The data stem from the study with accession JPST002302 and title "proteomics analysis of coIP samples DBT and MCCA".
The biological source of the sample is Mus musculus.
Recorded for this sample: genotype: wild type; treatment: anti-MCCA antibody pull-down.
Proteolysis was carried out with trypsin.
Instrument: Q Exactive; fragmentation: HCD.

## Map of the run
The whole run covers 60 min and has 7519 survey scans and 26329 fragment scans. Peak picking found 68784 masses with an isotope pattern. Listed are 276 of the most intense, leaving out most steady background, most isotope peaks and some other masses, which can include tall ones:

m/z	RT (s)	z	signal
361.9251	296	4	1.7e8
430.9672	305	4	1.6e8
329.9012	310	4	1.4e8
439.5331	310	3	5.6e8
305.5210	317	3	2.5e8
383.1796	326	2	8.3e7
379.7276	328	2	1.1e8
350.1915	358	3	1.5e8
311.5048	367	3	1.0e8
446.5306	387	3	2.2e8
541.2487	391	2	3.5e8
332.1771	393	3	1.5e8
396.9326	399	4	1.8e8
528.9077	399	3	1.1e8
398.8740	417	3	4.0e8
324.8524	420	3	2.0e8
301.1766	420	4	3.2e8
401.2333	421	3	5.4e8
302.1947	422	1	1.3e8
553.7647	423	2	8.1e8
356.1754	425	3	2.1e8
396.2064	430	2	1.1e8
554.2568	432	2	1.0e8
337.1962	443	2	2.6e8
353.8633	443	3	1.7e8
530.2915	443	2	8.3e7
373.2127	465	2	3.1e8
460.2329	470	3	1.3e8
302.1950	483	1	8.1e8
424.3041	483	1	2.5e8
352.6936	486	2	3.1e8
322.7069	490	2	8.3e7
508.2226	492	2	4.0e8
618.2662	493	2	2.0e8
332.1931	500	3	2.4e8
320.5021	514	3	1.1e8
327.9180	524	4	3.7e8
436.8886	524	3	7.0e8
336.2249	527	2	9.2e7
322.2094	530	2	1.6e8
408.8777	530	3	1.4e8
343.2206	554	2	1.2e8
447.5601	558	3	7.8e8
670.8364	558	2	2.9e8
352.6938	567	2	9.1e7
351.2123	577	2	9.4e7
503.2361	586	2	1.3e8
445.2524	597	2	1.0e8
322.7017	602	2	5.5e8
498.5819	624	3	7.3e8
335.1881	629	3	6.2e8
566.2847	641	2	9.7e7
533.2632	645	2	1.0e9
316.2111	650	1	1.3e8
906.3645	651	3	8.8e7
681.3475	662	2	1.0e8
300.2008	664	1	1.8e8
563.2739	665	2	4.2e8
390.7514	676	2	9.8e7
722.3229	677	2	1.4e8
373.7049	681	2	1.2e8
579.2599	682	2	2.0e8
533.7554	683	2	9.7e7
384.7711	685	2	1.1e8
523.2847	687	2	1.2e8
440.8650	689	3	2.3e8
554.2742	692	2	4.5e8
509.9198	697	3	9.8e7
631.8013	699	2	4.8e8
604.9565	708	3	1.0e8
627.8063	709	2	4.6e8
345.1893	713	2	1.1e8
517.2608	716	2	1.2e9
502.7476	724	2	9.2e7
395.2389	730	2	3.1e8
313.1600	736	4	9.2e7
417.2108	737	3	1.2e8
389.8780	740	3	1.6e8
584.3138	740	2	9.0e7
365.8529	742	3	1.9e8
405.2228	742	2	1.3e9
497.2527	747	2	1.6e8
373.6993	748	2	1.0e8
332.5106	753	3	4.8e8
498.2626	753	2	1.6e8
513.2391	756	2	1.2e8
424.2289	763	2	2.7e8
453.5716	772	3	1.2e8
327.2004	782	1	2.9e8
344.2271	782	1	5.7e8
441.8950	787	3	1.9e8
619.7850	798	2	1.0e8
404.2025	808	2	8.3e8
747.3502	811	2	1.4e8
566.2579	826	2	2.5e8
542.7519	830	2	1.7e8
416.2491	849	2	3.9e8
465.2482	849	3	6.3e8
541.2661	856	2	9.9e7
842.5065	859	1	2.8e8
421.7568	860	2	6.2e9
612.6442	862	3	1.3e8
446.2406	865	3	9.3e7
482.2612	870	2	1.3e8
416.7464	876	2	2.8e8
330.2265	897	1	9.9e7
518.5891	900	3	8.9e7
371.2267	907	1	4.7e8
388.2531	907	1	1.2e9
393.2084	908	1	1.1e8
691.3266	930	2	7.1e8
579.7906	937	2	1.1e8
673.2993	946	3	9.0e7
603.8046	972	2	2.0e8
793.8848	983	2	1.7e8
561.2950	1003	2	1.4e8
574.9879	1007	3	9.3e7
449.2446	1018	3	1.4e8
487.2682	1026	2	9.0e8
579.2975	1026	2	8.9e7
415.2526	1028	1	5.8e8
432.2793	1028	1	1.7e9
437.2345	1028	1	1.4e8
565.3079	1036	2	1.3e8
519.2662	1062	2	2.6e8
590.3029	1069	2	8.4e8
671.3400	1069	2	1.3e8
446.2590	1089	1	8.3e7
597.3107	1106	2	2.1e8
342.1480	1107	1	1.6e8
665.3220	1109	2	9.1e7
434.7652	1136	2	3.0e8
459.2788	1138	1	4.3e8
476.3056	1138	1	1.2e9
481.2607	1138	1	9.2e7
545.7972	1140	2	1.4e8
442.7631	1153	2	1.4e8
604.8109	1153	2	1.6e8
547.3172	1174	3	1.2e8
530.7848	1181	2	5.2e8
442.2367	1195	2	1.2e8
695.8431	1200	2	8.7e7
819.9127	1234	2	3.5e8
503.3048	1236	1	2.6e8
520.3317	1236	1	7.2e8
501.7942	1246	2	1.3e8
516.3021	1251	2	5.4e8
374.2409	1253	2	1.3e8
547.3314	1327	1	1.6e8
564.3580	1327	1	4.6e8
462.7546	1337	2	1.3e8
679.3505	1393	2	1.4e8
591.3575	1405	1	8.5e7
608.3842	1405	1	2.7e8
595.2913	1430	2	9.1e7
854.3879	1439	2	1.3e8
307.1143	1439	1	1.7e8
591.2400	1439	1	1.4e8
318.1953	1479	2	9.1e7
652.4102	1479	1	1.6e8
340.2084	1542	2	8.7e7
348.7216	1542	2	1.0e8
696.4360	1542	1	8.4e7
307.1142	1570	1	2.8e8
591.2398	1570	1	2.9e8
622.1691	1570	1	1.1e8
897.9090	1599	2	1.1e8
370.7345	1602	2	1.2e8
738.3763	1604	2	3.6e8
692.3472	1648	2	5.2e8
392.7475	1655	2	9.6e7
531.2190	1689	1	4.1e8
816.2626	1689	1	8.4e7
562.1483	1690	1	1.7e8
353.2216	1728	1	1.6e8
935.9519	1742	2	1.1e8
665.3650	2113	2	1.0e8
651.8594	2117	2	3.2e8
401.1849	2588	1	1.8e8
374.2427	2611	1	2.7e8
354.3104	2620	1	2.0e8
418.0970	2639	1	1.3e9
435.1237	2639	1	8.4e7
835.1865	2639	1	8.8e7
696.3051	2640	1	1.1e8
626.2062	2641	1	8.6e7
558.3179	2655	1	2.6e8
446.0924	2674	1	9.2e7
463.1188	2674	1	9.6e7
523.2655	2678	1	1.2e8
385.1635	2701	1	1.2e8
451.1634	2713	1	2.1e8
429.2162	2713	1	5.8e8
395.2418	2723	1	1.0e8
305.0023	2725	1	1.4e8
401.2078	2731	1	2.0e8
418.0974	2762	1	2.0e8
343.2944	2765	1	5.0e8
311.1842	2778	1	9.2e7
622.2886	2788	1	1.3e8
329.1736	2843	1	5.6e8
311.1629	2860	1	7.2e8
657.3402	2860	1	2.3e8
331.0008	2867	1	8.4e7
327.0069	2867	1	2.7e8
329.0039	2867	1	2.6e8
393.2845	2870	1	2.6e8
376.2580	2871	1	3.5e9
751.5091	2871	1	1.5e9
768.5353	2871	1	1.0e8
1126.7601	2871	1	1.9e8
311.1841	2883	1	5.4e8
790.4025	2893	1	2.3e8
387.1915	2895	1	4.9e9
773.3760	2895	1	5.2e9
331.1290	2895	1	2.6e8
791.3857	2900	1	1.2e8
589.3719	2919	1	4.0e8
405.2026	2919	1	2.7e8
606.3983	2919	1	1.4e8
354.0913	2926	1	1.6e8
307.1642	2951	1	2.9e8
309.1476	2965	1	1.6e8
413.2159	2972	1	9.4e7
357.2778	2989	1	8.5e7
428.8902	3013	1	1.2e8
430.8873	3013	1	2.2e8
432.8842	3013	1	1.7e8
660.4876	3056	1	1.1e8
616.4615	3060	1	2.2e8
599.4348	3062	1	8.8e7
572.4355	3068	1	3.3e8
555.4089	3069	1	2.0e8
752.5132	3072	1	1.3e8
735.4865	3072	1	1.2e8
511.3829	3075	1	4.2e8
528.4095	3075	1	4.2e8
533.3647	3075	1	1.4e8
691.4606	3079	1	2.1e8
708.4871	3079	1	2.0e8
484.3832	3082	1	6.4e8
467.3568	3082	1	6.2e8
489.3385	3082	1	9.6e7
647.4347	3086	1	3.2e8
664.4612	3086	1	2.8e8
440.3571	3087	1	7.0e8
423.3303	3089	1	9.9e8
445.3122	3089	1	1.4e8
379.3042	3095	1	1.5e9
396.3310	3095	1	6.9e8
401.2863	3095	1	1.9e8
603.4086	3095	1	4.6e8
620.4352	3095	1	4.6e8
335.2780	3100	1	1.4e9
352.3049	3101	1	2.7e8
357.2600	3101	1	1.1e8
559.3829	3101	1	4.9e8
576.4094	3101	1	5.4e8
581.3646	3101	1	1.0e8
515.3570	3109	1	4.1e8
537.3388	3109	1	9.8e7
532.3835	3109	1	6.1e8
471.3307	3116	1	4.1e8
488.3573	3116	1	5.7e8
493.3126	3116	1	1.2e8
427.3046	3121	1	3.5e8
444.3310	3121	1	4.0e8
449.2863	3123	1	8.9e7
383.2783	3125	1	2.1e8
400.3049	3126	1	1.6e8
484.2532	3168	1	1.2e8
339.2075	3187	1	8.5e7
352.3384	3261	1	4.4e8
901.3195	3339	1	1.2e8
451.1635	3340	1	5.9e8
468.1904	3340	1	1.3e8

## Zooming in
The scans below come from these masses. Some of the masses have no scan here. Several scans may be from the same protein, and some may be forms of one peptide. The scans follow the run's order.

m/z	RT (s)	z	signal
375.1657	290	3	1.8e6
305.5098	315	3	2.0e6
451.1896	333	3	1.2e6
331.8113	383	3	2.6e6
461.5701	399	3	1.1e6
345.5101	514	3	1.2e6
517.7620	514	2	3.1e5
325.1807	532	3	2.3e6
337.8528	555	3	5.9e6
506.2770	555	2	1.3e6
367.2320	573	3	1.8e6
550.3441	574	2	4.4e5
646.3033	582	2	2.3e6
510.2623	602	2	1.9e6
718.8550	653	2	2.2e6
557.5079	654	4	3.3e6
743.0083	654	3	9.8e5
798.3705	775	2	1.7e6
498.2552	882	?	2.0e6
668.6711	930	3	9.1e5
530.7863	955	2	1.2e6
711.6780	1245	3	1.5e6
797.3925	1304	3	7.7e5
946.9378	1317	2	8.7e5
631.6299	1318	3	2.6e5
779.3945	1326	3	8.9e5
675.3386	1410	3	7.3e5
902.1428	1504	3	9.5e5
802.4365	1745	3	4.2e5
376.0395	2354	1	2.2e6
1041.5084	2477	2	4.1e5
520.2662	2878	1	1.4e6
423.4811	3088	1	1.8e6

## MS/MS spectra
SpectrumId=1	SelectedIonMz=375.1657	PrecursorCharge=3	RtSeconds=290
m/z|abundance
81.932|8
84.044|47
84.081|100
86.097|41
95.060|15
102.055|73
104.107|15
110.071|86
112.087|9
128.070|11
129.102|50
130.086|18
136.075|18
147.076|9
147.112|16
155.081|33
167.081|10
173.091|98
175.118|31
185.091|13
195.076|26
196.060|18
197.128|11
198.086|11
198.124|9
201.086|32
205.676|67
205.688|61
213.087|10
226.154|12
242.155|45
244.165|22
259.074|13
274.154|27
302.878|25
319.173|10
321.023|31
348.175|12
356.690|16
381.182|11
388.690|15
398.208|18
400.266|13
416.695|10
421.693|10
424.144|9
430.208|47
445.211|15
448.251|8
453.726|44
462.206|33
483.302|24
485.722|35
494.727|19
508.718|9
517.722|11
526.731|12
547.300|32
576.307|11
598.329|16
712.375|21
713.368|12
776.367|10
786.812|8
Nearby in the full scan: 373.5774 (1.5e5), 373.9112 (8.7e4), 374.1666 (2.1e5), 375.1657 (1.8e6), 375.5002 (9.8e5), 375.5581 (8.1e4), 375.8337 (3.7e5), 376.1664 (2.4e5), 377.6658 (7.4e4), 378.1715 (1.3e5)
Possible identities:
#1 AEM(ox)NDM(ox)RPK, probability 0.99
Protein: Dystrophin (Dmd, P11531)
Peak assignments:
mz,ion
147.11,y(1)
244.17,y(2)
400.27,y(3)
547.30,y(4)
274.15,y(4)^2
776.37,y(6)
388.69,y(6)^2
462.21,y(7)^2
526.73,y(8)^2
201.09,b(2)
129.10,y(1)-H2O
130.09,y(1)-NH3
226.15,y(2)-H2O
483.30,y(4)-CH4SO
242.16,y(4)-CH4SO^2
598.33,y(5)-CH4SO
712.38,y(6)-CH4SO
356.69,y(6)-CH4SO^2
430.21,y(7)-CH4SO^2
494.73,y(8)-CH4SO^2
517.72,y(8)-H2O^2
173.09,a(2)
84.04,Imm-E-H2O
84.08,Imm-K-NH3
102.06,Imm-E
112.09,Imm-R-NH3

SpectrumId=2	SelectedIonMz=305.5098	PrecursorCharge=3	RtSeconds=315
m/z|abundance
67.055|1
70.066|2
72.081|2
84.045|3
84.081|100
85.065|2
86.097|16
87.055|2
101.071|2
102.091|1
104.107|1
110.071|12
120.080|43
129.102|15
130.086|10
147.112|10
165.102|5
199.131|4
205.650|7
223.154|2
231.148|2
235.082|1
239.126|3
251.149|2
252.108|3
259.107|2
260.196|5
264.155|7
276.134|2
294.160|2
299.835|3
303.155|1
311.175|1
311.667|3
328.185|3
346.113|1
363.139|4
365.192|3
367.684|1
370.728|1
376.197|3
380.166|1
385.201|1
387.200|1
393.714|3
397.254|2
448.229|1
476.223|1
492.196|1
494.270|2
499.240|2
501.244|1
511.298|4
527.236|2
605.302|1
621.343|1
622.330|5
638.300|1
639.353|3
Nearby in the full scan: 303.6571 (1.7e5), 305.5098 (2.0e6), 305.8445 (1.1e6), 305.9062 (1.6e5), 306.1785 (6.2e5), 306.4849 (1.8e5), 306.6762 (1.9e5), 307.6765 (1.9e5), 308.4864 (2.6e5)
Possible identities:
#1 KFQNHIK, probability 0.99
Protein: Dystrophin (Dmd, P11531)
Peak assignments:
mz,ion
147.11,y(1)
260.20,y(2)
397.25,y(3)
199.13,y(3)^2
511.30,y(4)
639.35,y(5)
393.71,y(6)^2
129.10,y(1)-H2O
130.09,y(1)-NH3
494.27,y(4)-NH3
622.33,y(5)-NH3
311.67,y(5)-NH3^2
385.20,y(6)-NH3^2
387.20,b(3)-NH3
501.24,b(4)-NH3
638.30,b(5)-NH3
376.20,b(6)-NH3^2
299.84,p-NH3^3
223.15,int. HI-CO
251.15,int. HI
252.11,int. NH
276.13,int. FQ
365.19,int. NHI
380.17,int. QNH
527.24,int. FQNH
84.05,Imm-Q-NH3
84.08,Imm-K-NH3
86.10,Imm-L/I
87.06,Imm-N
101.07,Imm-Q
110.07,Imm-H
120.08,Imm-F

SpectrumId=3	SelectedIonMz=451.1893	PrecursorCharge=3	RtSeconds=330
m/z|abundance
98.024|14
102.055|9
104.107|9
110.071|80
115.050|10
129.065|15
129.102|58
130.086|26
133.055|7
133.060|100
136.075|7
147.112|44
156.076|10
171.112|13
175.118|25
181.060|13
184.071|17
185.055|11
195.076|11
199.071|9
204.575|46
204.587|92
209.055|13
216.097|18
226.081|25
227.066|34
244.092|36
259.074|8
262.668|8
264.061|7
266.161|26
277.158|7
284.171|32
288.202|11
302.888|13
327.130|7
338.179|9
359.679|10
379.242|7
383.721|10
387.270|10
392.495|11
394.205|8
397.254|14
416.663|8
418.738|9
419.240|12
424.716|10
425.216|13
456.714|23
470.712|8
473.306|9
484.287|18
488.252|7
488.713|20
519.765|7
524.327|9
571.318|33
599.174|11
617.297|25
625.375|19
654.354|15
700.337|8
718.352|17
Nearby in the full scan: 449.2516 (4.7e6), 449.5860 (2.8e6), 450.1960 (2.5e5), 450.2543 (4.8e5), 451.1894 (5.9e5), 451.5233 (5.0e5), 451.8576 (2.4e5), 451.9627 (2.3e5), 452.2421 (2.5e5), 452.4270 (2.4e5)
Possible identities:
#1 DQNEM(ox)M(ox)SSLHK, probability 0.99
Protein: Dystrophin (Dmd, P11531)
Peak assignments:
mz,ion
147.11,y(1)
284.17,y(2)
397.25,y(3)
484.29,y(4)
571.32,y(5)
718.35,y(6)
359.68,y(6)^2
244.09,b(2)
129.10,y(1)-H2O
130.09,y(1)-NH3
266.16,y(2)-H2O
379.24,y(3)-H2O
277.16,y(5)-H2O^2
654.35,y(6)-CH4SO
700.34,y(6)-H2O
488.71,y(8)-H2O^2
226.08,b(2)-H2O
227.07,b(2)-NH3
216.10,a(2)
338.18,int. SLH
425.22,int. SSLH
102.06,Imm-E
110.07,Imm-H

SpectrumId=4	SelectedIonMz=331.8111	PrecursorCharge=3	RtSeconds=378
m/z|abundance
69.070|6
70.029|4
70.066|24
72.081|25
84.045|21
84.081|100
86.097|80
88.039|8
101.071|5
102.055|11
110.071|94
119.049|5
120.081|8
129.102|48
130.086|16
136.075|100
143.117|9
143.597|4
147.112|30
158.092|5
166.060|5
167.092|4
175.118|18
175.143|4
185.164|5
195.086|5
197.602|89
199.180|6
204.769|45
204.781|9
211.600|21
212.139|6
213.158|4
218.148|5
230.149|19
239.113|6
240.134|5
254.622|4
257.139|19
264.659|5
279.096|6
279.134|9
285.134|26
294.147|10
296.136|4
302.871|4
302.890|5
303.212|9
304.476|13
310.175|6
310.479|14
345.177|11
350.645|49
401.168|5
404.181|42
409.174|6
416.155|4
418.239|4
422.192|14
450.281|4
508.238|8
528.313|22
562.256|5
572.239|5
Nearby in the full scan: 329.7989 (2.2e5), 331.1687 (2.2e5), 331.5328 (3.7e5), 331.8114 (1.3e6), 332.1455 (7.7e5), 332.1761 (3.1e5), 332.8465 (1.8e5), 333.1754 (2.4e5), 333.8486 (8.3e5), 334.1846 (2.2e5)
Possible identities:
#1 HFHYDM(ox)K, probability 0.98
Protein: Dystrophin (Dmd, P11531)
Peak assignments:
mz,ion
147.11,y(1)
294.15,y(2)
409.17,y(3)
572.24,y(4)
285.13,b(2)
422.19,b(3)
211.60,b(3)^2
350.65,b(5)^2
129.10,y(1)-H2O
130.09,y(1)-NH3
230.15,y(2)-CH4SO
345.18,y(3)-CH4SO
508.24,y(4)-CH4SO
404.18,b(3)-H2O
257.14,a(2)
310.48,p-CH4SO^3
416.16,int. HYD
84.08,Imm-K-NH3
88.04,Imm-D
110.07,Imm-H
120.08,Imm-F
136.08,Imm-Y

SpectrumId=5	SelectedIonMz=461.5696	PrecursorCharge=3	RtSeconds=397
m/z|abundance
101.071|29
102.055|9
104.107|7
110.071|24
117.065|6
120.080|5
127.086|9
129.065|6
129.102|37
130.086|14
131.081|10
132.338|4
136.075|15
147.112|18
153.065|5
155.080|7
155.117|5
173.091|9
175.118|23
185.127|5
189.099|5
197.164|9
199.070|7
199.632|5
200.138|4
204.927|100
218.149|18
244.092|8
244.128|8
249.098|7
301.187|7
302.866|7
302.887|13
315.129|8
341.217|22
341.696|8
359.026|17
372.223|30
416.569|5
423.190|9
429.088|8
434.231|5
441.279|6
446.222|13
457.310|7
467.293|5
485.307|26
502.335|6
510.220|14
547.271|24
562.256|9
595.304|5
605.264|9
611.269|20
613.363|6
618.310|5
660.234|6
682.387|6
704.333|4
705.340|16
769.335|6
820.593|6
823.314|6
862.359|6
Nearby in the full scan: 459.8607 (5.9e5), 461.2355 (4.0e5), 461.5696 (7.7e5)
Possible identities:
#1 KTAALQSATSM(ox)EK at M+1, probability 0.99
Protein: Dystrophin (Dmd, P11531)
Peak assignments:
mz,ion
147.11,y(1)
423.19,y(3)
510.22,y(4)
611.27,y(5)
769.34,y(7)
301.19,b(3)
372.22,b(4)
485.31,b(5)
613.36,b(6)
129.10,y(1)-H2O
130.09,y(1)-NH3
446.22,y(4)-CH4SO
547.27,y(5)-CH4SO
618.31,y(6)-CH4SO
705.34,y(7)-CH4SO
467.29,b(5)-H2O
682.39,b(7)-H2O
341.70,b(7)-H2O^2
457.31,a(5)
244.13,int. TAA
101.07,Imm-Q
102.06,Imm-E

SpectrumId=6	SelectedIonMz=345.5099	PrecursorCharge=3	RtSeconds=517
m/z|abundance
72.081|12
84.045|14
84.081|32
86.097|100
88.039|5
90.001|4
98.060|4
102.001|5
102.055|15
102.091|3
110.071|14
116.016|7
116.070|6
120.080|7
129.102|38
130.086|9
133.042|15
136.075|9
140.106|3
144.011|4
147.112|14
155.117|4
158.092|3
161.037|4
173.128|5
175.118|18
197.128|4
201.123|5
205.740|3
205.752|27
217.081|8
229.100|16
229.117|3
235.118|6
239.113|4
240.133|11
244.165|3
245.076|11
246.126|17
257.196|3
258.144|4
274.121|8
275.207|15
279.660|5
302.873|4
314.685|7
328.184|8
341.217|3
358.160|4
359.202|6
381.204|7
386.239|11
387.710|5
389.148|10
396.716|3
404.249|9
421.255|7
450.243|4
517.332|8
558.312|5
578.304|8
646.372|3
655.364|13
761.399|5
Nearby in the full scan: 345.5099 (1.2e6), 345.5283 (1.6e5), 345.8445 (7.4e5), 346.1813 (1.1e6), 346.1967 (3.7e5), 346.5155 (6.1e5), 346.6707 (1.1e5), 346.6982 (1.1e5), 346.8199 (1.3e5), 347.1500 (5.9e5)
Possible identities:
#1 C(cam)LDEIEKK, probability 0.99
Protein: Dystrophin (Dmd, P11531)
Peak assignments:
mz,ion
147.11,y(1)
275.21,y(2)
404.25,y(3)
517.33,y(4)
646.37,y(5)
761.40,y(6)
381.20,y(6)^2
274.12,b(2)
389.15,b(3)
129.10,y(1)-H2O
130.09,y(1)-NH3
257.20,y(2)-H2O
386.24,y(3)-H2O
314.69,y(5)-H2O^2
133.04,a(1)
246.13,a(2)
358.16,int. LDE
84.05,Imm-E-H2O
84.08,Imm-K-NH3
86.10,Imm-L/I
88.04,Imm-D
102.06,Imm-E

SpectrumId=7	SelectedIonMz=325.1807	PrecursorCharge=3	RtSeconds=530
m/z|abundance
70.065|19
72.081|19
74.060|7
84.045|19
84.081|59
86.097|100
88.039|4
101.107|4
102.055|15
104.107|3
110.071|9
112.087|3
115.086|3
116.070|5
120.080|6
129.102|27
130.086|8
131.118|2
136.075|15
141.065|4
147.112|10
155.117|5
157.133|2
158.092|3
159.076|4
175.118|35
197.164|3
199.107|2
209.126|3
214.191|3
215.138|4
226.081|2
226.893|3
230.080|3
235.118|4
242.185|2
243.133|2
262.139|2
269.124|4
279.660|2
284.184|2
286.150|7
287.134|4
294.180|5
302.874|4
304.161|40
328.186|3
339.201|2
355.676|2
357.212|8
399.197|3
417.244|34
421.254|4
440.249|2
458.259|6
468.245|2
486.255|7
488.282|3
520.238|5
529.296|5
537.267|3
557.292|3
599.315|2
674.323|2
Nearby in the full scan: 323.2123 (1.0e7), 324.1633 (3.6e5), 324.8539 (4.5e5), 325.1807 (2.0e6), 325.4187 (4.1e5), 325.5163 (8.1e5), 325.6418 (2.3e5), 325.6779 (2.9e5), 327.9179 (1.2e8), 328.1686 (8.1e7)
Possible identities:
#1 KIDEALER, probability 0.99
Protein: Dystrophin (Dmd, P11531)
Peak assignments:
mz,ion
175.12,y(1)
304.16,y(2)
417.24,y(3)
209.13,y(3)^2
488.28,y(4)
242.19,b(2)
357.21,b(3)
486.26,b(4)
557.29,b(5)
158.09,y(1)-NH3
286.15,y(2)-H2O
287.13,y(2)-NH3
599.32,y(5)-H2O
339.20,b(3)-H2O
468.25,b(4)-H2O
235.12,b(4)-NH3^2
101.11,a(1)
214.19,a(2)
458.26,a(4)
529.30,a(5)
215.14,int. LE-CO
243.13,int. LE
84.05,Imm-E-H2O
84.08,Imm-K-NH3
86.10,Imm-L/I
88.04,Imm-D
102.06,Imm-E
112.09,Imm-R-NH3

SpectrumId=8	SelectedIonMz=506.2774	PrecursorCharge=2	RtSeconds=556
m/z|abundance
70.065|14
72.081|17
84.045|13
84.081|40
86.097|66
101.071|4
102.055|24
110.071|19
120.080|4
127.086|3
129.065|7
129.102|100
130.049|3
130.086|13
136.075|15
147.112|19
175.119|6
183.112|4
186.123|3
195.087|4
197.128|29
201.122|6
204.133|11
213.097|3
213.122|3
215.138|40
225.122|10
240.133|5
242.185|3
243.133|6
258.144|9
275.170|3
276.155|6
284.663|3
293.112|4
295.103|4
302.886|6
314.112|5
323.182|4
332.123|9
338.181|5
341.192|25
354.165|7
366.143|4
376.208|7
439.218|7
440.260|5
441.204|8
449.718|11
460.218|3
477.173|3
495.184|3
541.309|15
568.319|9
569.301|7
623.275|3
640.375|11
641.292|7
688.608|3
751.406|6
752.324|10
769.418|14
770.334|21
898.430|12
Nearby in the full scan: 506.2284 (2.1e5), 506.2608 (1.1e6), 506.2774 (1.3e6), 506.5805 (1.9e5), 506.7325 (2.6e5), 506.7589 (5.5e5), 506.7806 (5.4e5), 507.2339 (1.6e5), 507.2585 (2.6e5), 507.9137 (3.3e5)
Possible identities:
#1 EIEVTVHGK, probability 0.99
Protein: Dystrophin (Dmd, P11531)
Peak assignments:
mz,ion
147.11,y(1)
204.13,y(2)
341.19,y(3)
440.26,y(4)
541.31,y(5)
640.38,y(6)
769.42,y(7)
243.13,b(2)
129.10,y(1)-H2O
130.09,y(1)-NH3
186.12,y(2)-H2O
323.18,y(3)-H2O
751.41,y(7)-H2O
376.21,y(7)-H2O^2
225.12,b(2)-H2O
354.17,b(3)-H2O
102.06,a(1)
215.14,a(2)
183.11,int. VT-H2O
195.09,int. HG
201.12,int. VT
338.18,int. TVH
72.08,Imm-V
84.05,Imm-E-H2O
84.08,Imm-K-NH3
86.10,Imm-L/I
110.07,Imm-H

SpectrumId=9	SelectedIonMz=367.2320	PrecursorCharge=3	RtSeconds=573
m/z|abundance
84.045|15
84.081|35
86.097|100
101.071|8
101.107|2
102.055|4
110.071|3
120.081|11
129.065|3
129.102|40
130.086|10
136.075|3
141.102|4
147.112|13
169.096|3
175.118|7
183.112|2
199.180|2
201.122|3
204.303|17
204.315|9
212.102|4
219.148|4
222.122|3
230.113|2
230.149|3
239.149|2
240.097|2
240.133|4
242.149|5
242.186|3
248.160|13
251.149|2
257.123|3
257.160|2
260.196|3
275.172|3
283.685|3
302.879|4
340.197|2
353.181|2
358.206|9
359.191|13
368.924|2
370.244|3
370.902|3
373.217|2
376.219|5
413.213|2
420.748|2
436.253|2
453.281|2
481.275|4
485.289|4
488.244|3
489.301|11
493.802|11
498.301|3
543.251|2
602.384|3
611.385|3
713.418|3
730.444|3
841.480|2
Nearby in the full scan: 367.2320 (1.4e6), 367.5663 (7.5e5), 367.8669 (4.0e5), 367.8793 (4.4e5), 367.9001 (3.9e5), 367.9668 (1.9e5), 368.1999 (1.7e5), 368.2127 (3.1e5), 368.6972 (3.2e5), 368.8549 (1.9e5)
Possible identities:
#1 IKQQLLQTK, probability 0.99
Protein: Dystrophin (Dmd, P11531)
Peak assignments:
mz,ion
147.11,y(1)
248.16,y(2)
376.22,y(3)
489.30,y(4)
602.38,y(5)
730.44,y(6)
493.80,y(8)^2
242.19,b(2)
370.24,b(3)
498.30,b(4)
611.39,b(5)
129.10,y(1)-H2O
130.09,y(1)-NH3
230.15,y(2)-H2O
358.21,y(3)-H2O
359.19,y(3)-NH3
713.42,y(6)-NH3
841.48,y(7)-NH3
420.75,y(7)-H2O^2
485.29,y(8)-NH3^2
481.28,b(4)-NH3
212.10,int. QT-H2O
230.11,int. QT
242.15,int. QL
257.12,int. QQ
257.16,int. KQ
84.05,Imm-Q-NH3
84.08,Imm-K-NH3
86.10,Imm-L/I
101.07,Imm-Q
101.11,Imm-K

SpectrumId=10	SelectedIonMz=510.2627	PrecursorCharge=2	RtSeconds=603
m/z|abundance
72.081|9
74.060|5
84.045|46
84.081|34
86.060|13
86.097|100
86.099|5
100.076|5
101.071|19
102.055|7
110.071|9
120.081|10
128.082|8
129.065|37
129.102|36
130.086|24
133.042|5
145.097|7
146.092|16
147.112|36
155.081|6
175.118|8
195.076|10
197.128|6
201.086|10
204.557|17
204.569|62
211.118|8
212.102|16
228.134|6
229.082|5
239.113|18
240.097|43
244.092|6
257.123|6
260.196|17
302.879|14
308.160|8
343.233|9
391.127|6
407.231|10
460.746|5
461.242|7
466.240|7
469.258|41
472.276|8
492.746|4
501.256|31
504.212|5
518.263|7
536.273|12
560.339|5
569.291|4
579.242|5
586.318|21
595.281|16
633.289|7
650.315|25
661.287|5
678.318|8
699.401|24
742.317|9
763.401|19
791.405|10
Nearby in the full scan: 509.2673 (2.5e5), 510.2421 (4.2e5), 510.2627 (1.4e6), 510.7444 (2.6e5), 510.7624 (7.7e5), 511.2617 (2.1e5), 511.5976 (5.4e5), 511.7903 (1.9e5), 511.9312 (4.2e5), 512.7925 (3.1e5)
Possible identities:
#1 QQLNEM(ox)LK, probability 0.99
Protein: Dystrophin (Dmd, P11531)
Peak assignments:
mz,ion
147.11,y(1)
260.20,y(2)
407.23,y(3)
536.27,y(4)
650.32,y(5)
763.40,y(6)
257.12,b(2)
129.10,y(1)-H2O
130.09,y(1)-NH3
343.23,y(3)-CH4SO
472.28,y(4)-CH4SO
518.26,y(4)-H2O
586.32,y(5)-CH4SO
633.29,y(5)-NH3
699.40,y(6)-CH4SO
239.11,b(2)-H2O
240.10,b(2)-NH3
466.24,b(4)-H2O
595.28,b(5)-H2O
742.32,b(6)-H2O
101.07,a(1)
501.26,p-H2O^2
228.13,int. LN
244.09,int. NE
391.13,int. NEM(ox)
504.21,int. LNEM(ox)
84.05,Imm-E-H2O
84.08,Imm-K-NH3
86.10,Imm-L/I
102.06,Imm-E

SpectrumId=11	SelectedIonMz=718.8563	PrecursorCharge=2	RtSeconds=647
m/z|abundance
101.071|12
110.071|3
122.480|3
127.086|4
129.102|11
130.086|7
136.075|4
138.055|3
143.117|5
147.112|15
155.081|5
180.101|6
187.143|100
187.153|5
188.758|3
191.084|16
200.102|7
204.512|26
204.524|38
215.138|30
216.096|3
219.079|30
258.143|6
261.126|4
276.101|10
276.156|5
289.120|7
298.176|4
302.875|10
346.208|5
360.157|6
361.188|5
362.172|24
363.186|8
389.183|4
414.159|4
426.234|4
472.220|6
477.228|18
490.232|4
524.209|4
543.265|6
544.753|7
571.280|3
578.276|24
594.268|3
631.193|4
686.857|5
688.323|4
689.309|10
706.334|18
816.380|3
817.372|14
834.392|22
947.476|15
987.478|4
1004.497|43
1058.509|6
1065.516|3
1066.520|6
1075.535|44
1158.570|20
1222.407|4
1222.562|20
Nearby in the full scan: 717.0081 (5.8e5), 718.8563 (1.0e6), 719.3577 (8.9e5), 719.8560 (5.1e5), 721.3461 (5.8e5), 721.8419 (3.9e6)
Possible identities:
#1 TIM(ox)AGLQQTNSEK, probability 0.99
Protein: Dystrophin (Dmd, P11531)
Peak assignments:
mz,ion
147.11,y(1)
276.16,y(2)
363.19,y(3)
477.23,y(4)
578.28,y(5)
706.33,y(6)
834.39,y(7)
947.48,y(8)
1004.50,y(9)
1075.54,y(10)
1222.56,y(11)
215.14,b(2)
362.17,b(3)
490.23,b(5)
129.10,y(1)-H2O
130.09,y(1)-NH3
258.14,y(2)-H2O
688.32,y(6)-H2O
689.31,y(6)-NH3
816.38,y(7)-H2O
817.37,y(7)-NH3
987.48,y(9)-NH3
1058.51,y(10)-NH3
1158.57,y(11)-CH4SO
298.18,b(3)-CH4SO
426.23,b(5)-CH4SO
472.22,b(5)-H2O
187.14,a(2)
686.86,p-CH4SO^2
191.08,int. M(ox)A-CO
216.10,int. TN
219.08,int. M(ox)A
261.13,int. IM(ox)
276.10,int. M(ox)AG
389.18,int. IM(ox)AG
101.07,Imm-Q

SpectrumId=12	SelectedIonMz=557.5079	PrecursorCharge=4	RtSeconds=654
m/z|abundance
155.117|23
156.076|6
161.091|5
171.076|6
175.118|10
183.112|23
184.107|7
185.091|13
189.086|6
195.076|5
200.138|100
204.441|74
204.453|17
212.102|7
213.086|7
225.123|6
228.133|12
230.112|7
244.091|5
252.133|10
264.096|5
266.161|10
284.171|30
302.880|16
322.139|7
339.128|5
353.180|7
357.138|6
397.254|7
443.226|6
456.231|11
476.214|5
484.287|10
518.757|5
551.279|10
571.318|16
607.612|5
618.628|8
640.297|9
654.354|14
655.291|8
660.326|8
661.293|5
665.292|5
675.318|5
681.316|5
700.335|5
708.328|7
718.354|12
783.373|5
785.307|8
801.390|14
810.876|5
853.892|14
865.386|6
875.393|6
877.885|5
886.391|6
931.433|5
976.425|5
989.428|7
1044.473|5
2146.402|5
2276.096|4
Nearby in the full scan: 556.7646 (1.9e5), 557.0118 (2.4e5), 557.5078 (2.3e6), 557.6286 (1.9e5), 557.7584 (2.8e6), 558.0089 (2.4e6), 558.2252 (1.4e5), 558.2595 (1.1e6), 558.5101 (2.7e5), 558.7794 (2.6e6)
Compared with scan 3, this peptide measures about 875.46 Da heavier. Recurring here: scan 3's y(2), y(3), y(4), y(5) and y(6).
Possible identities:
#1 NIQTSGFKDQNEM(ox)M(ox)SSLHK, probability 0.90
Protein: Dystrophin (Dmd, P11531)
Peak assignments:
mz,ion
284.17,y(2)
397.25,y(3)
484.29,y(4)
571.32,y(5)
718.35,y(6)
865.39,y(7)
228.13,b(2)
266.16,y(2)-H2O
654.35,y(6)-CH4SO
700.34,y(6)-H2O
801.39,y(7)-CH4SO
976.43,y(8)-H2O
1044.47,y(9)-CH4SO
200.14,a(2)

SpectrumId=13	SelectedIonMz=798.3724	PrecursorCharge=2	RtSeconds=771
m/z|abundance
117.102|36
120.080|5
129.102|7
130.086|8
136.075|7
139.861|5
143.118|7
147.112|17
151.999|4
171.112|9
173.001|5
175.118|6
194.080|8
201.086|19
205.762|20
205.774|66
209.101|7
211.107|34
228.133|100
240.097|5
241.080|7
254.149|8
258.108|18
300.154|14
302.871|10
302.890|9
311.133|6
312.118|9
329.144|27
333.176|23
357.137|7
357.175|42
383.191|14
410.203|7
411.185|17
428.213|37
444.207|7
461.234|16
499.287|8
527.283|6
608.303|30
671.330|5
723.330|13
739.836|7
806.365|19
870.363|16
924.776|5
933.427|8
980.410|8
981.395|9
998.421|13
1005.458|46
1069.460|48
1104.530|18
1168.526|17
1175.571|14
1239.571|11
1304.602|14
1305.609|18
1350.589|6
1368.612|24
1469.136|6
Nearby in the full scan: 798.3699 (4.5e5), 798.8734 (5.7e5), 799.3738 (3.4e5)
Possible identities:
#1 VQEAVAQM(ox)DFQGEK, probability 0.99
Protein: Dystrophin (Dmd, P11531)
Peak assignments:
mz,ion
147.11,y(1)
333.18,y(3)
461.23,y(4)
608.30,y(5)
723.33,y(6)
870.36,y(7)
998.42,y(8)
1069.46,y(9)
1168.53,y(10)
1239.57,y(11)
1368.61,y(12)
228.13,b(2)
357.18,b(3)
428.21,b(4)
527.28,b(5)
129.10,y(1)-H2O
130.09,y(1)-NH3
444.21,y(4)-NH3
806.37,y(7)-CH4SO
980.41,y(8)-H2O
981.40,y(8)-NH3
1005.46,y(9)-CH4SO
1104.53,y(10)-CH4SO
1175.57,y(11)-CH4SO
1304.60,y(12)-CH4SO
1350.59,y(12)-H2O
739.84,y(13)-H2O^2
211.11,b(2)-NH3
410.20,b(4)-H2O
411.19,b(4)-NH3
499.29,a(5)
143.12,int. AV-CO
171.11,int. AV
201.09,int. EA
240.10,int. QE-H2O
258.11,int. QE
300.15,int. EAV
311.13,int. QEA-H2O
329.14,int. QEA
120.08,Imm-F
1305.61,y(12)-CH4SO M+1

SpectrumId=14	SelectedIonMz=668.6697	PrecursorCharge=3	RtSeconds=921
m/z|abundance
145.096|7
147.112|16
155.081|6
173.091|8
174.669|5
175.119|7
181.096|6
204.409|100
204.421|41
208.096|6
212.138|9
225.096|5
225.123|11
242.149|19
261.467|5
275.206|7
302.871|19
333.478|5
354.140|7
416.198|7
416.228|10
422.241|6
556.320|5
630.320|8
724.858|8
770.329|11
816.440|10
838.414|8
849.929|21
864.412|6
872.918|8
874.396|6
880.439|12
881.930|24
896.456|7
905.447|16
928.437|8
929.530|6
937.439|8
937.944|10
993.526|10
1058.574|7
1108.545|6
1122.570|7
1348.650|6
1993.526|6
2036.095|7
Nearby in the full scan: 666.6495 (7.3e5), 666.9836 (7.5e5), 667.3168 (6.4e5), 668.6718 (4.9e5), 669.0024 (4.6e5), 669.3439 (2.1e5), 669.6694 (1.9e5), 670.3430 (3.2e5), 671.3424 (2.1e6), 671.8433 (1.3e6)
Possible identities:
#1 IQSDLTSHEISLEEM(ox)KK, probability 0.99
Protein: Dystrophin (Dmd, P11531)
Peak assignments:
mz,ion
147.11,y(1)
275.21,y(2)
422.24,y(3)
880.44,y(7)
993.53,y(8)
1122.57,y(9)
630.32,y(10)^2
838.41,y(14)^2
881.93,y(15)^2
242.15,b(2)
816.44,y(7)-CH4SO
929.53,y(8)-CH4SO
1058.57,y(9)-CH4SO
849.93,y(15)-CH4SO^2
872.92,y(15)-H2O^2
937.44,y(16)-NH3^2
225.12,b(2)-NH3
864.41,b(8)-H2O
354.14,int. SHE
937.94,y(16)-NH3^2 M+1

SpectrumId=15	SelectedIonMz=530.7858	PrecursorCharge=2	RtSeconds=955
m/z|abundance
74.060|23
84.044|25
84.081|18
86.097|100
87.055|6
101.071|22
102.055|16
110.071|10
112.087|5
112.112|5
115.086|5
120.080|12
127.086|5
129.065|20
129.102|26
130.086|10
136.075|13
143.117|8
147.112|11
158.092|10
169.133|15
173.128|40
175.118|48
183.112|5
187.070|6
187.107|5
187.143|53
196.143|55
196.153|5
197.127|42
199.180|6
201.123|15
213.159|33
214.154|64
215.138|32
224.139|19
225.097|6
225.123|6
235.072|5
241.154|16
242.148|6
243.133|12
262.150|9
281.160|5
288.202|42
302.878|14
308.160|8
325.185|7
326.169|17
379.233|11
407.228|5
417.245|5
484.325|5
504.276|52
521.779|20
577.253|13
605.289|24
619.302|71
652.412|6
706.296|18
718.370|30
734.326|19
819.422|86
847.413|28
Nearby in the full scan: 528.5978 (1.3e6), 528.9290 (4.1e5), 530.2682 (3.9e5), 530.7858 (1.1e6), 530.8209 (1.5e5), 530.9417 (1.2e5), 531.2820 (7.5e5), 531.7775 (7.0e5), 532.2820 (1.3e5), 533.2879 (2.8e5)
Possible identities:
#1 QITVDSELR, probability 0.99
Protein: Dystrophin (Dmd, P11531)
Peak assignments:
mz,ion
175.12,y(1)
288.20,y(2)
417.25,y(3)
504.28,y(4)
619.30,y(5)
718.37,y(6)
819.42,y(7)
242.15,b(2)
158.09,y(1)-NH3
224.14,b(2)-H2O
225.12,b(2)-NH3
325.19,b(3)-H2O
326.17,b(3)-NH3
101.07,a(1)
214.15,a(2)
521.78,p-H2O^2
173.13,int. TV-CO
183.11,int. TV-H2O
187.14,int. IT-CO
197.13,int. IT-H2O
201.12,int. TV
215.14,int. IT
243.13,int. EL
74.06,Imm-T
84.04,Imm-E-H2O
86.10,Imm-L/I
102.06,Imm-E
112.09,Imm-R-NH3

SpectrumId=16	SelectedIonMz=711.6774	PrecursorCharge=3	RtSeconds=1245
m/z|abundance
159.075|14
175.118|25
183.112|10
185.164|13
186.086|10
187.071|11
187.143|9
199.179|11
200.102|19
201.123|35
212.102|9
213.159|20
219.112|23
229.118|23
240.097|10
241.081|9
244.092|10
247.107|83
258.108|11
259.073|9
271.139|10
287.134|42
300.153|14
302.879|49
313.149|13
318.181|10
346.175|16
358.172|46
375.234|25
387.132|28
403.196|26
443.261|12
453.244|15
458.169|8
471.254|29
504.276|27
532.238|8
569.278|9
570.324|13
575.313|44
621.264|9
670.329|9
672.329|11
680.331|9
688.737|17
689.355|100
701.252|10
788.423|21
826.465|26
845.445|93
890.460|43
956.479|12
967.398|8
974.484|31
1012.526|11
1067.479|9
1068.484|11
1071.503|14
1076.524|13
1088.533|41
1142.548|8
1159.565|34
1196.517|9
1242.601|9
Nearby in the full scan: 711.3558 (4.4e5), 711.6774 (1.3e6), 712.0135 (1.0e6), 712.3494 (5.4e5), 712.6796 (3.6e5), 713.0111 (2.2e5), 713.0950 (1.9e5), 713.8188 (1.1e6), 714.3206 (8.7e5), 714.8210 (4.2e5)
Possible identities:
#1 SAQALVEQM(ox)ANEGVNAESIR, probability 0.99
Protein: Dystrophin (Dmd, P11531)
Peak assignments:
mz,ion
175.12,y(1)
375.23,y(3)
504.28,y(4)
575.31,y(5)
689.36,y(6)
788.42,y(7)
845.45,y(8)
974.48,y(9)
1088.53,y(10)
1159.57,y(11)
159.08,b(2)
287.13,b(3)
358.17,b(4)
471.25,b(5)
570.32,b(6)
672.33,y(6)-NH3
956.48,y(9)-H2O
1071.50,y(10)-NH3
1142.55,y(11)-NH3
1242.60,y(12)-CH4SO
453.24,b(5)-H2O
443.26,a(5)
183.11,int. SI-H2O
185.16,int. LV-CO
186.09,int. AN
187.07,int. EG
200.10,int. AQ
201.12,int. SI
213.16,int. LV
229.12,int. VE
240.10,int. EQ-H2O
244.09,int. NE
258.11,int. EQ
271.14,int. AQA

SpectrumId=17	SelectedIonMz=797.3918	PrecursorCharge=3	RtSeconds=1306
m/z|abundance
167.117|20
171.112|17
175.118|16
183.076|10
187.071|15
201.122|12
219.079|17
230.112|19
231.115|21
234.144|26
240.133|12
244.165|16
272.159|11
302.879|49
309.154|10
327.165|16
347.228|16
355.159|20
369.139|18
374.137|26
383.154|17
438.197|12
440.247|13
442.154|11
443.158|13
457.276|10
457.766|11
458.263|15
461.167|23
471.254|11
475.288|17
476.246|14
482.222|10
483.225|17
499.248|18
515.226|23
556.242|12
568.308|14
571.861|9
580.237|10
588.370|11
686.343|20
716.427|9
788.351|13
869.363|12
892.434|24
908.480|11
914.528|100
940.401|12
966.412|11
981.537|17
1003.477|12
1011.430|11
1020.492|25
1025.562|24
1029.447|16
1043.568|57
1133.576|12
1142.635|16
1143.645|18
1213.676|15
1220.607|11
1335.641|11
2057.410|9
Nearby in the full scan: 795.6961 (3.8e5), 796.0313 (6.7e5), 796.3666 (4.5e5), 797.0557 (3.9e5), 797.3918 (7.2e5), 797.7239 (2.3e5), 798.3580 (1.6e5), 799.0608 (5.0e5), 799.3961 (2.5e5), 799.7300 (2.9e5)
Possible identities:
#1 QAEGLSEN(deam)GAAM(ox)AVEPTQIQLSK at M+1, probability 0.80
#2 Q(deam)AEGLSENGAAM(ox)AVEPTQIQLSK at M+1, probability 0.05
Protein: Dystrophin (Dmd, P11531)
Peak assignments (top candidate):
mz,ion
234.14,y(2)
347.23,y(3)
475.29,y(4)
588.37,y(5)
716.43,y(6)
914.53,y(8)
457.77,y(8)^2
1043.57,y(9)
1142.64,y(10)
1213.68,y(11)
499.25,b(5)
1029.45,b(11)
457.28,y(4)-H2O
458.26,y(4)-NH3
1025.56,y(9)-H2O
183.08,b(2)-NH3
369.14,b(4)-NH3
482.22,b(5)-NH3
869.36,b(9)-H2O
940.40,b(10)-H2O
1011.43,b(11)-H2O
471.25,a(5)
309.15,int. PTQ-H2O
327.17,int. PTQ
440.25,int. PTQI
568.31,int. PTQIQ
1143.65,y(10) M+1

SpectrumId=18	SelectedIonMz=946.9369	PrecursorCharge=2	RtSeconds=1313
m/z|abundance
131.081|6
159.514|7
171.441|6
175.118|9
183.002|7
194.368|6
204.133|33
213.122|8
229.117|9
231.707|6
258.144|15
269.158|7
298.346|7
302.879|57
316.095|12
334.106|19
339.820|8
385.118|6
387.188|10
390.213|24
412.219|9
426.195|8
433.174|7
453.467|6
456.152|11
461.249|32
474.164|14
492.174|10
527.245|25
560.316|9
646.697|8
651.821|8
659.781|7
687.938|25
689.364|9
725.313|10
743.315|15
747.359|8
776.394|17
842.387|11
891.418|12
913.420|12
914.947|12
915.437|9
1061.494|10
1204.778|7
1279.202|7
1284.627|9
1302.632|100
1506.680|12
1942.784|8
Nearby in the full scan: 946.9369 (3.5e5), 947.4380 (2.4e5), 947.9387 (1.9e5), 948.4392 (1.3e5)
Possible identities:
#1 SAVEGM(ox)PSNLDSEVAWGK, probability 0.99
Protein: Dystrophin (Dmd, P11531)
Peak assignments:
mz,ion
204.13,y(2)
390.21,y(3)
461.25,y(4)
560.32,y(5)
689.36,y(6)
776.39,y(7)
891.42,y(8)
1302.63,y(12)
651.82,y(12)^2
1506.68,y(14)
258.14,b(3)
387.19,b(4)
1284.63,y(12)-H2O
426.20,b(5)-H2O
527.25,b(6)-CH4SO
131.08,a(2)
229.12,int. VE
316.10,int. EGM(ox)-H2O
334.11,int. EGM(ox)
412.22,int. PSNL
433.17,int. VEGM(ox)

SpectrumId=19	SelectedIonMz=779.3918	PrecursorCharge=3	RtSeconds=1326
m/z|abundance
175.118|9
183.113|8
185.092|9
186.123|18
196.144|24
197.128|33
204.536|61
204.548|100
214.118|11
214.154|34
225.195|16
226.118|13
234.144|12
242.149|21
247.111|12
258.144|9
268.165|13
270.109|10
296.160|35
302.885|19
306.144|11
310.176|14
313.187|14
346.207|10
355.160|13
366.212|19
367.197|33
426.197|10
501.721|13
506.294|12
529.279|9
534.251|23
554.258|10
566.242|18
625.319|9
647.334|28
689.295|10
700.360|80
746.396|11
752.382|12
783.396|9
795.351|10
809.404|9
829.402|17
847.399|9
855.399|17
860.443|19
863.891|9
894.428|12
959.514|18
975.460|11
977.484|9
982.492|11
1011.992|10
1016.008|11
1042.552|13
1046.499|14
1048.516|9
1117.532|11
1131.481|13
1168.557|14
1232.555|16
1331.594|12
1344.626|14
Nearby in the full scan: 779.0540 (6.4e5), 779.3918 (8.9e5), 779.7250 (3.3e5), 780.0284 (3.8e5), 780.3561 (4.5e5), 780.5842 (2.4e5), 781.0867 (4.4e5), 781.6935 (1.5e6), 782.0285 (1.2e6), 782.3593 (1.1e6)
Possible identities:
#1 QLAAYITDKVDAAQM(ox)PQEAQK at M+1, probability 0.90
Protein: Dystrophin (Dmd, P11531)
Peak assignments:
mz,ion
346.21,y(3)
700.36,y(6)
847.40,y(7)
975.46,y(8)
1046.50,y(9)
1117.53,y(10)
1232.56,y(11)
1011.99,y(18)^2
242.15,b(2)
313.19,b(3)
258.14,y(2)-NH3
783.40,y(7)-CH4SO
982.49,y(9)-CH4SO
1168.56,y(11)-CH4SO
296.16,b(3)-NH3
366.21,b(4)-H2O
367.20,b(4)-NH3
529.28,b(5)-H2O
809.40,b(15)-H2O^2
214.15,a(2)
306.14,int. AAY
355.16,int. PQE
426.20,int. PQEA
554.26,int. PQEAQ

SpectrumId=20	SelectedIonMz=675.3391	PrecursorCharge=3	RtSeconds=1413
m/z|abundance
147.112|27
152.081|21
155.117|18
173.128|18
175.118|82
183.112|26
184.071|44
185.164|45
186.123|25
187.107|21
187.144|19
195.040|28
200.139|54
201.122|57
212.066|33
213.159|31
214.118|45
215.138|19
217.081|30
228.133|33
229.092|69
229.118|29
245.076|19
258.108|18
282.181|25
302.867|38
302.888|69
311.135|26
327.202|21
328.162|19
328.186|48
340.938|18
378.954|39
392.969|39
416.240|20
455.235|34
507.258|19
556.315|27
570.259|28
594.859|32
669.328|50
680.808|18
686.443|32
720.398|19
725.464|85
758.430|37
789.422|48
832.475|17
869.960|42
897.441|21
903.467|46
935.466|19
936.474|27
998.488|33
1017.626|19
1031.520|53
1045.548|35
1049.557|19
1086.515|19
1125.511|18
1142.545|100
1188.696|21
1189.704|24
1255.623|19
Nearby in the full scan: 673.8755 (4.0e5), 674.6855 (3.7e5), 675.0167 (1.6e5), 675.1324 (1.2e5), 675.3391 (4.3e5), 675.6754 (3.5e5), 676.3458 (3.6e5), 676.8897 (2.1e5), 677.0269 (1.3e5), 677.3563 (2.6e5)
Possible identities:
#1 NNVDLVNIGSTDIVDGNHK, probability 0.99
Protein: Dystrophin (Dmd, P11531)
Peak assignments:
mz,ion
147.11,y(1)
455.24,y(4)
570.26,y(5)
669.33,y(6)
897.44,y(8)
998.49,y(9)
1142.55,y(11)
1255.62,y(12)
229.09,b(2)
328.16,b(3)
1125.51,y(11)-NH3
212.07,b(2)-NH3
311.14,b(3)-NH3
327.20,int. LVN
328.19,int. VDL

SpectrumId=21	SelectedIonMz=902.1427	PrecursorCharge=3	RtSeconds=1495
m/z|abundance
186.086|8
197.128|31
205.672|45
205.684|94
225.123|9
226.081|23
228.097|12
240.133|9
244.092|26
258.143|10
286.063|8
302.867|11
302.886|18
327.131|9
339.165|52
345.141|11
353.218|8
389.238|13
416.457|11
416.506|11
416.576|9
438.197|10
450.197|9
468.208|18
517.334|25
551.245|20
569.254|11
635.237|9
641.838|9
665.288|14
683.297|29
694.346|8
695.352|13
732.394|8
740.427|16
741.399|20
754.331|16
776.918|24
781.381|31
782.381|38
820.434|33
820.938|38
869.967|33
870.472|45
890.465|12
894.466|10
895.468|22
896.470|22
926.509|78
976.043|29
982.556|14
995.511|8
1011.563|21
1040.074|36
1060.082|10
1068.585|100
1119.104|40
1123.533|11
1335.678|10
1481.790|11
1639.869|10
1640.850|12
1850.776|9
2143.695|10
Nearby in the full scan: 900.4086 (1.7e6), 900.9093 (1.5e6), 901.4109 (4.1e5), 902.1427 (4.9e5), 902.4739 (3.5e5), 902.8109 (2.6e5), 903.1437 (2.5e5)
Possible identities:
#1 (pyro)-QLNETGGAVLVSAPIRPEEQDKLEK, probability 0.99
Protein: Dystrophin (Dmd, P11531)
Peak assignments:
mz,ion
389.24,y(3)
517.33,y(4)
1481.79,y(12)
741.40,y(12)^2
776.92,y(13)^2
1639.87,y(14)
820.43,y(14)^2
869.97,y(15)^2
926.51,y(16)^2
976.04,y(17)^2
1011.56,y(18)^2
1040.07,y(19)^2
1068.59,y(20)^2
1119.10,y(21)^2
225.12,b(2)
339.17,b(3)
468.21,b(4)
569.25,b(5)
683.30,b(7)
754.33,b(8)
258.14,y(2)-H2O
732.39,y(12)-H2O^2
450.20,b(4)-H2O
551.25,b(5)-H2O
665.29,b(7)-H2O
197.13,a(2)
896.47,p-NH3^3
186.09,int. GGA
226.08,int. NE-H2O
244.09,int. NE
327.13,int. NET-H2O
345.14,int. NET
820.94,y(14)^2 M+1
870.47,y(15)^2 M+1

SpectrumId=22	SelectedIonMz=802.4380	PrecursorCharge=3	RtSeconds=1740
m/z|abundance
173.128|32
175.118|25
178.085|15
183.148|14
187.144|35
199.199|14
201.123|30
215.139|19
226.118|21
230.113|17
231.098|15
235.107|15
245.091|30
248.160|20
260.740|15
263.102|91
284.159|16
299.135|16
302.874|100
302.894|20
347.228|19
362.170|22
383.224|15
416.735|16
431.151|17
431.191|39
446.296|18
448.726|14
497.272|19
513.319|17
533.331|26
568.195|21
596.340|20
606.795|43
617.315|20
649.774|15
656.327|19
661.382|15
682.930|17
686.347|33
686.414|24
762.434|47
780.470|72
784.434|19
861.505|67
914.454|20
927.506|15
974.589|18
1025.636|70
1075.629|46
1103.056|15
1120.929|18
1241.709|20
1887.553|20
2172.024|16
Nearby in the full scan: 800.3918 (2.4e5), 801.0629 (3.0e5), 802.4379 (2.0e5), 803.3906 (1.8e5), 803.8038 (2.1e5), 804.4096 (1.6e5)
Possible identities:
#1 APGLSTTGASASQTVTLVTQSVVTK at M+1, probability 0.90
Protein: Dystrophin (Dmd, P11531)
Peak assignments:
mz,ion
248.16,y(2)
347.23,y(3)
446.30,y(4)
533.33,y(5)
661.38,y(6)
762.43,y(7)
861.51,y(8)
974.59,y(9)
1075.63,y(10)
226.12,b(3)
914.45,b(11)
215.14,y(4)-NH3^2
230.11,int. TGA

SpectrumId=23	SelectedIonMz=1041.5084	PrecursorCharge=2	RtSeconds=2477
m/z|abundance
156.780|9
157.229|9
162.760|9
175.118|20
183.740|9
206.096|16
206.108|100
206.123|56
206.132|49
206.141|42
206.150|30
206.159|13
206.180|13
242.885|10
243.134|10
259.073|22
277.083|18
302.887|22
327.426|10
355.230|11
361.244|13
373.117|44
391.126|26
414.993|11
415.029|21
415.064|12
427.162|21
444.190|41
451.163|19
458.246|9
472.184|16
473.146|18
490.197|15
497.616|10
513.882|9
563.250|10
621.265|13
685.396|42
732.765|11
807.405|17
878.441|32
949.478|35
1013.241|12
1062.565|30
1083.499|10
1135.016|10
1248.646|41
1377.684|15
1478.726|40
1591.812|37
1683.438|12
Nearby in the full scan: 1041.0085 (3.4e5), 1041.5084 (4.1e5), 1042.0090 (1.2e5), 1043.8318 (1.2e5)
Possible identities:
#1 EM(ox)NVLTEWLAATDTELTK at M+1, probability 0.99
Protein: Dystrophin (Dmd, P11531)
Peak assignments:
mz,ion
361.24,y(3)
807.41,y(7)
878.44,y(8)
949.48,y(9)
1062.57,y(10)
1248.65,y(11)
1377.68,y(12)
1478.73,y(13)
1591.81,y(14)
277.08,b(2)
391.13,b(3)
490.20,b(4)
259.07,b(2)-H2O
373.12,b(3)-H2O
472.18,b(4)-H2O

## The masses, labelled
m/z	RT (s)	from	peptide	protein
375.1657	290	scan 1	AEM(ox)NDM(ox)RPK	Dmd
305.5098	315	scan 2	KFQNHIK	Dmd
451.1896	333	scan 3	DQNEM(ox)M(ox)SSLHK	Dmd
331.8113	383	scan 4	HFHYDM(ox)K	Dmd
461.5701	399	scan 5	KTAALQSATSM(ox)EK at M+1	Dmd
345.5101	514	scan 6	C(cam)LDEIEKK	Dmd
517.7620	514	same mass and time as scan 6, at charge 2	C(cam)LDEIEKK	Dmd
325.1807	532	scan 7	KIDEALER	Dmd
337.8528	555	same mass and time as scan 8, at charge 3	EIEVTVHGK	Dmd
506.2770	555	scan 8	EIEVTVHGK	Dmd
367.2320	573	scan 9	IKQQLLQTK	Dmd
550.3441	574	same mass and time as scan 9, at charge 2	IKQQLLQTK	Dmd
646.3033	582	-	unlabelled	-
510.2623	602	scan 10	QQLNEM(ox)LK	Dmd
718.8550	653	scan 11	TIM(ox)AGLQQTNSEK	Dmd
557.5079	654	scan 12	NIQTSGFKDQNEM(ox)M(ox)SSLHK	Dmd
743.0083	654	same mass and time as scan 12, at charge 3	NIQTSGFKDQNEM(ox)M(ox)SSLHK	Dmd
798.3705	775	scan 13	VQEAVAQM(ox)DFQGEK	Dmd
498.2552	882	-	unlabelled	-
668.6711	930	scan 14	IQSDLTSHEISLEEM(ox)KK	Dmd
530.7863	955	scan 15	QITVDSELR	Dmd
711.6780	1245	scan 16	SAQALVEQM(ox)ANEGVNAESIR	Dmd
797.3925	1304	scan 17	QAEGLSEN(deam)GAAM(ox)AVEPTQIQLSK at M+1 (uncertain)	Dmd
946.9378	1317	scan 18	SAVEGM(ox)PSNLDSEVAWGK	Dmd
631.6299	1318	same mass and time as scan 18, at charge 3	SAVEGM(ox)PSNLDSEVAWGK	Dmd
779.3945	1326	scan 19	QLAAYITDKVDAAQM(ox)PQEAQK at M+1	Dmd
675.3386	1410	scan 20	NNVDLVNIGSTDIVDGNHK	Dmd
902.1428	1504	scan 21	(pyro)-QLNETGGAVLVSAPIRPEEQDKLEK	Dmd
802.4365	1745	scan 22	APGLSTTGASASQTVTLVTQSVVTK at M+1	Dmd
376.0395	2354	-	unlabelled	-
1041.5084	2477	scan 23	EM(ox)NVLTEWLAATDTELTK at M+1	Dmd
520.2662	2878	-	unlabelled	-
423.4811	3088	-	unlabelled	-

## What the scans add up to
- Scans 1, 2, 3, 4, 5, 6, 7, 8, 9, 10, 11, 12, 13, 14, 15, 16, 17, 18, 19, 20, 21, 22 and 23: 23 peptides of Dystrophin (Dmd, P11531). These scans cover residues 87-105, 126-138, 586-604, 715-723, 785-804, 1054-1060, 1394-1431, 1581-1598, 1600-1617, 1724-1732, 1851-1859, 1894-1901, 1934-1956, 2061-2073, 2076-2089, 2110-2116, 2269-2293, 2360-2368, 2421-2445, 2566-2573 and 2921-2928 of its 3678 residues.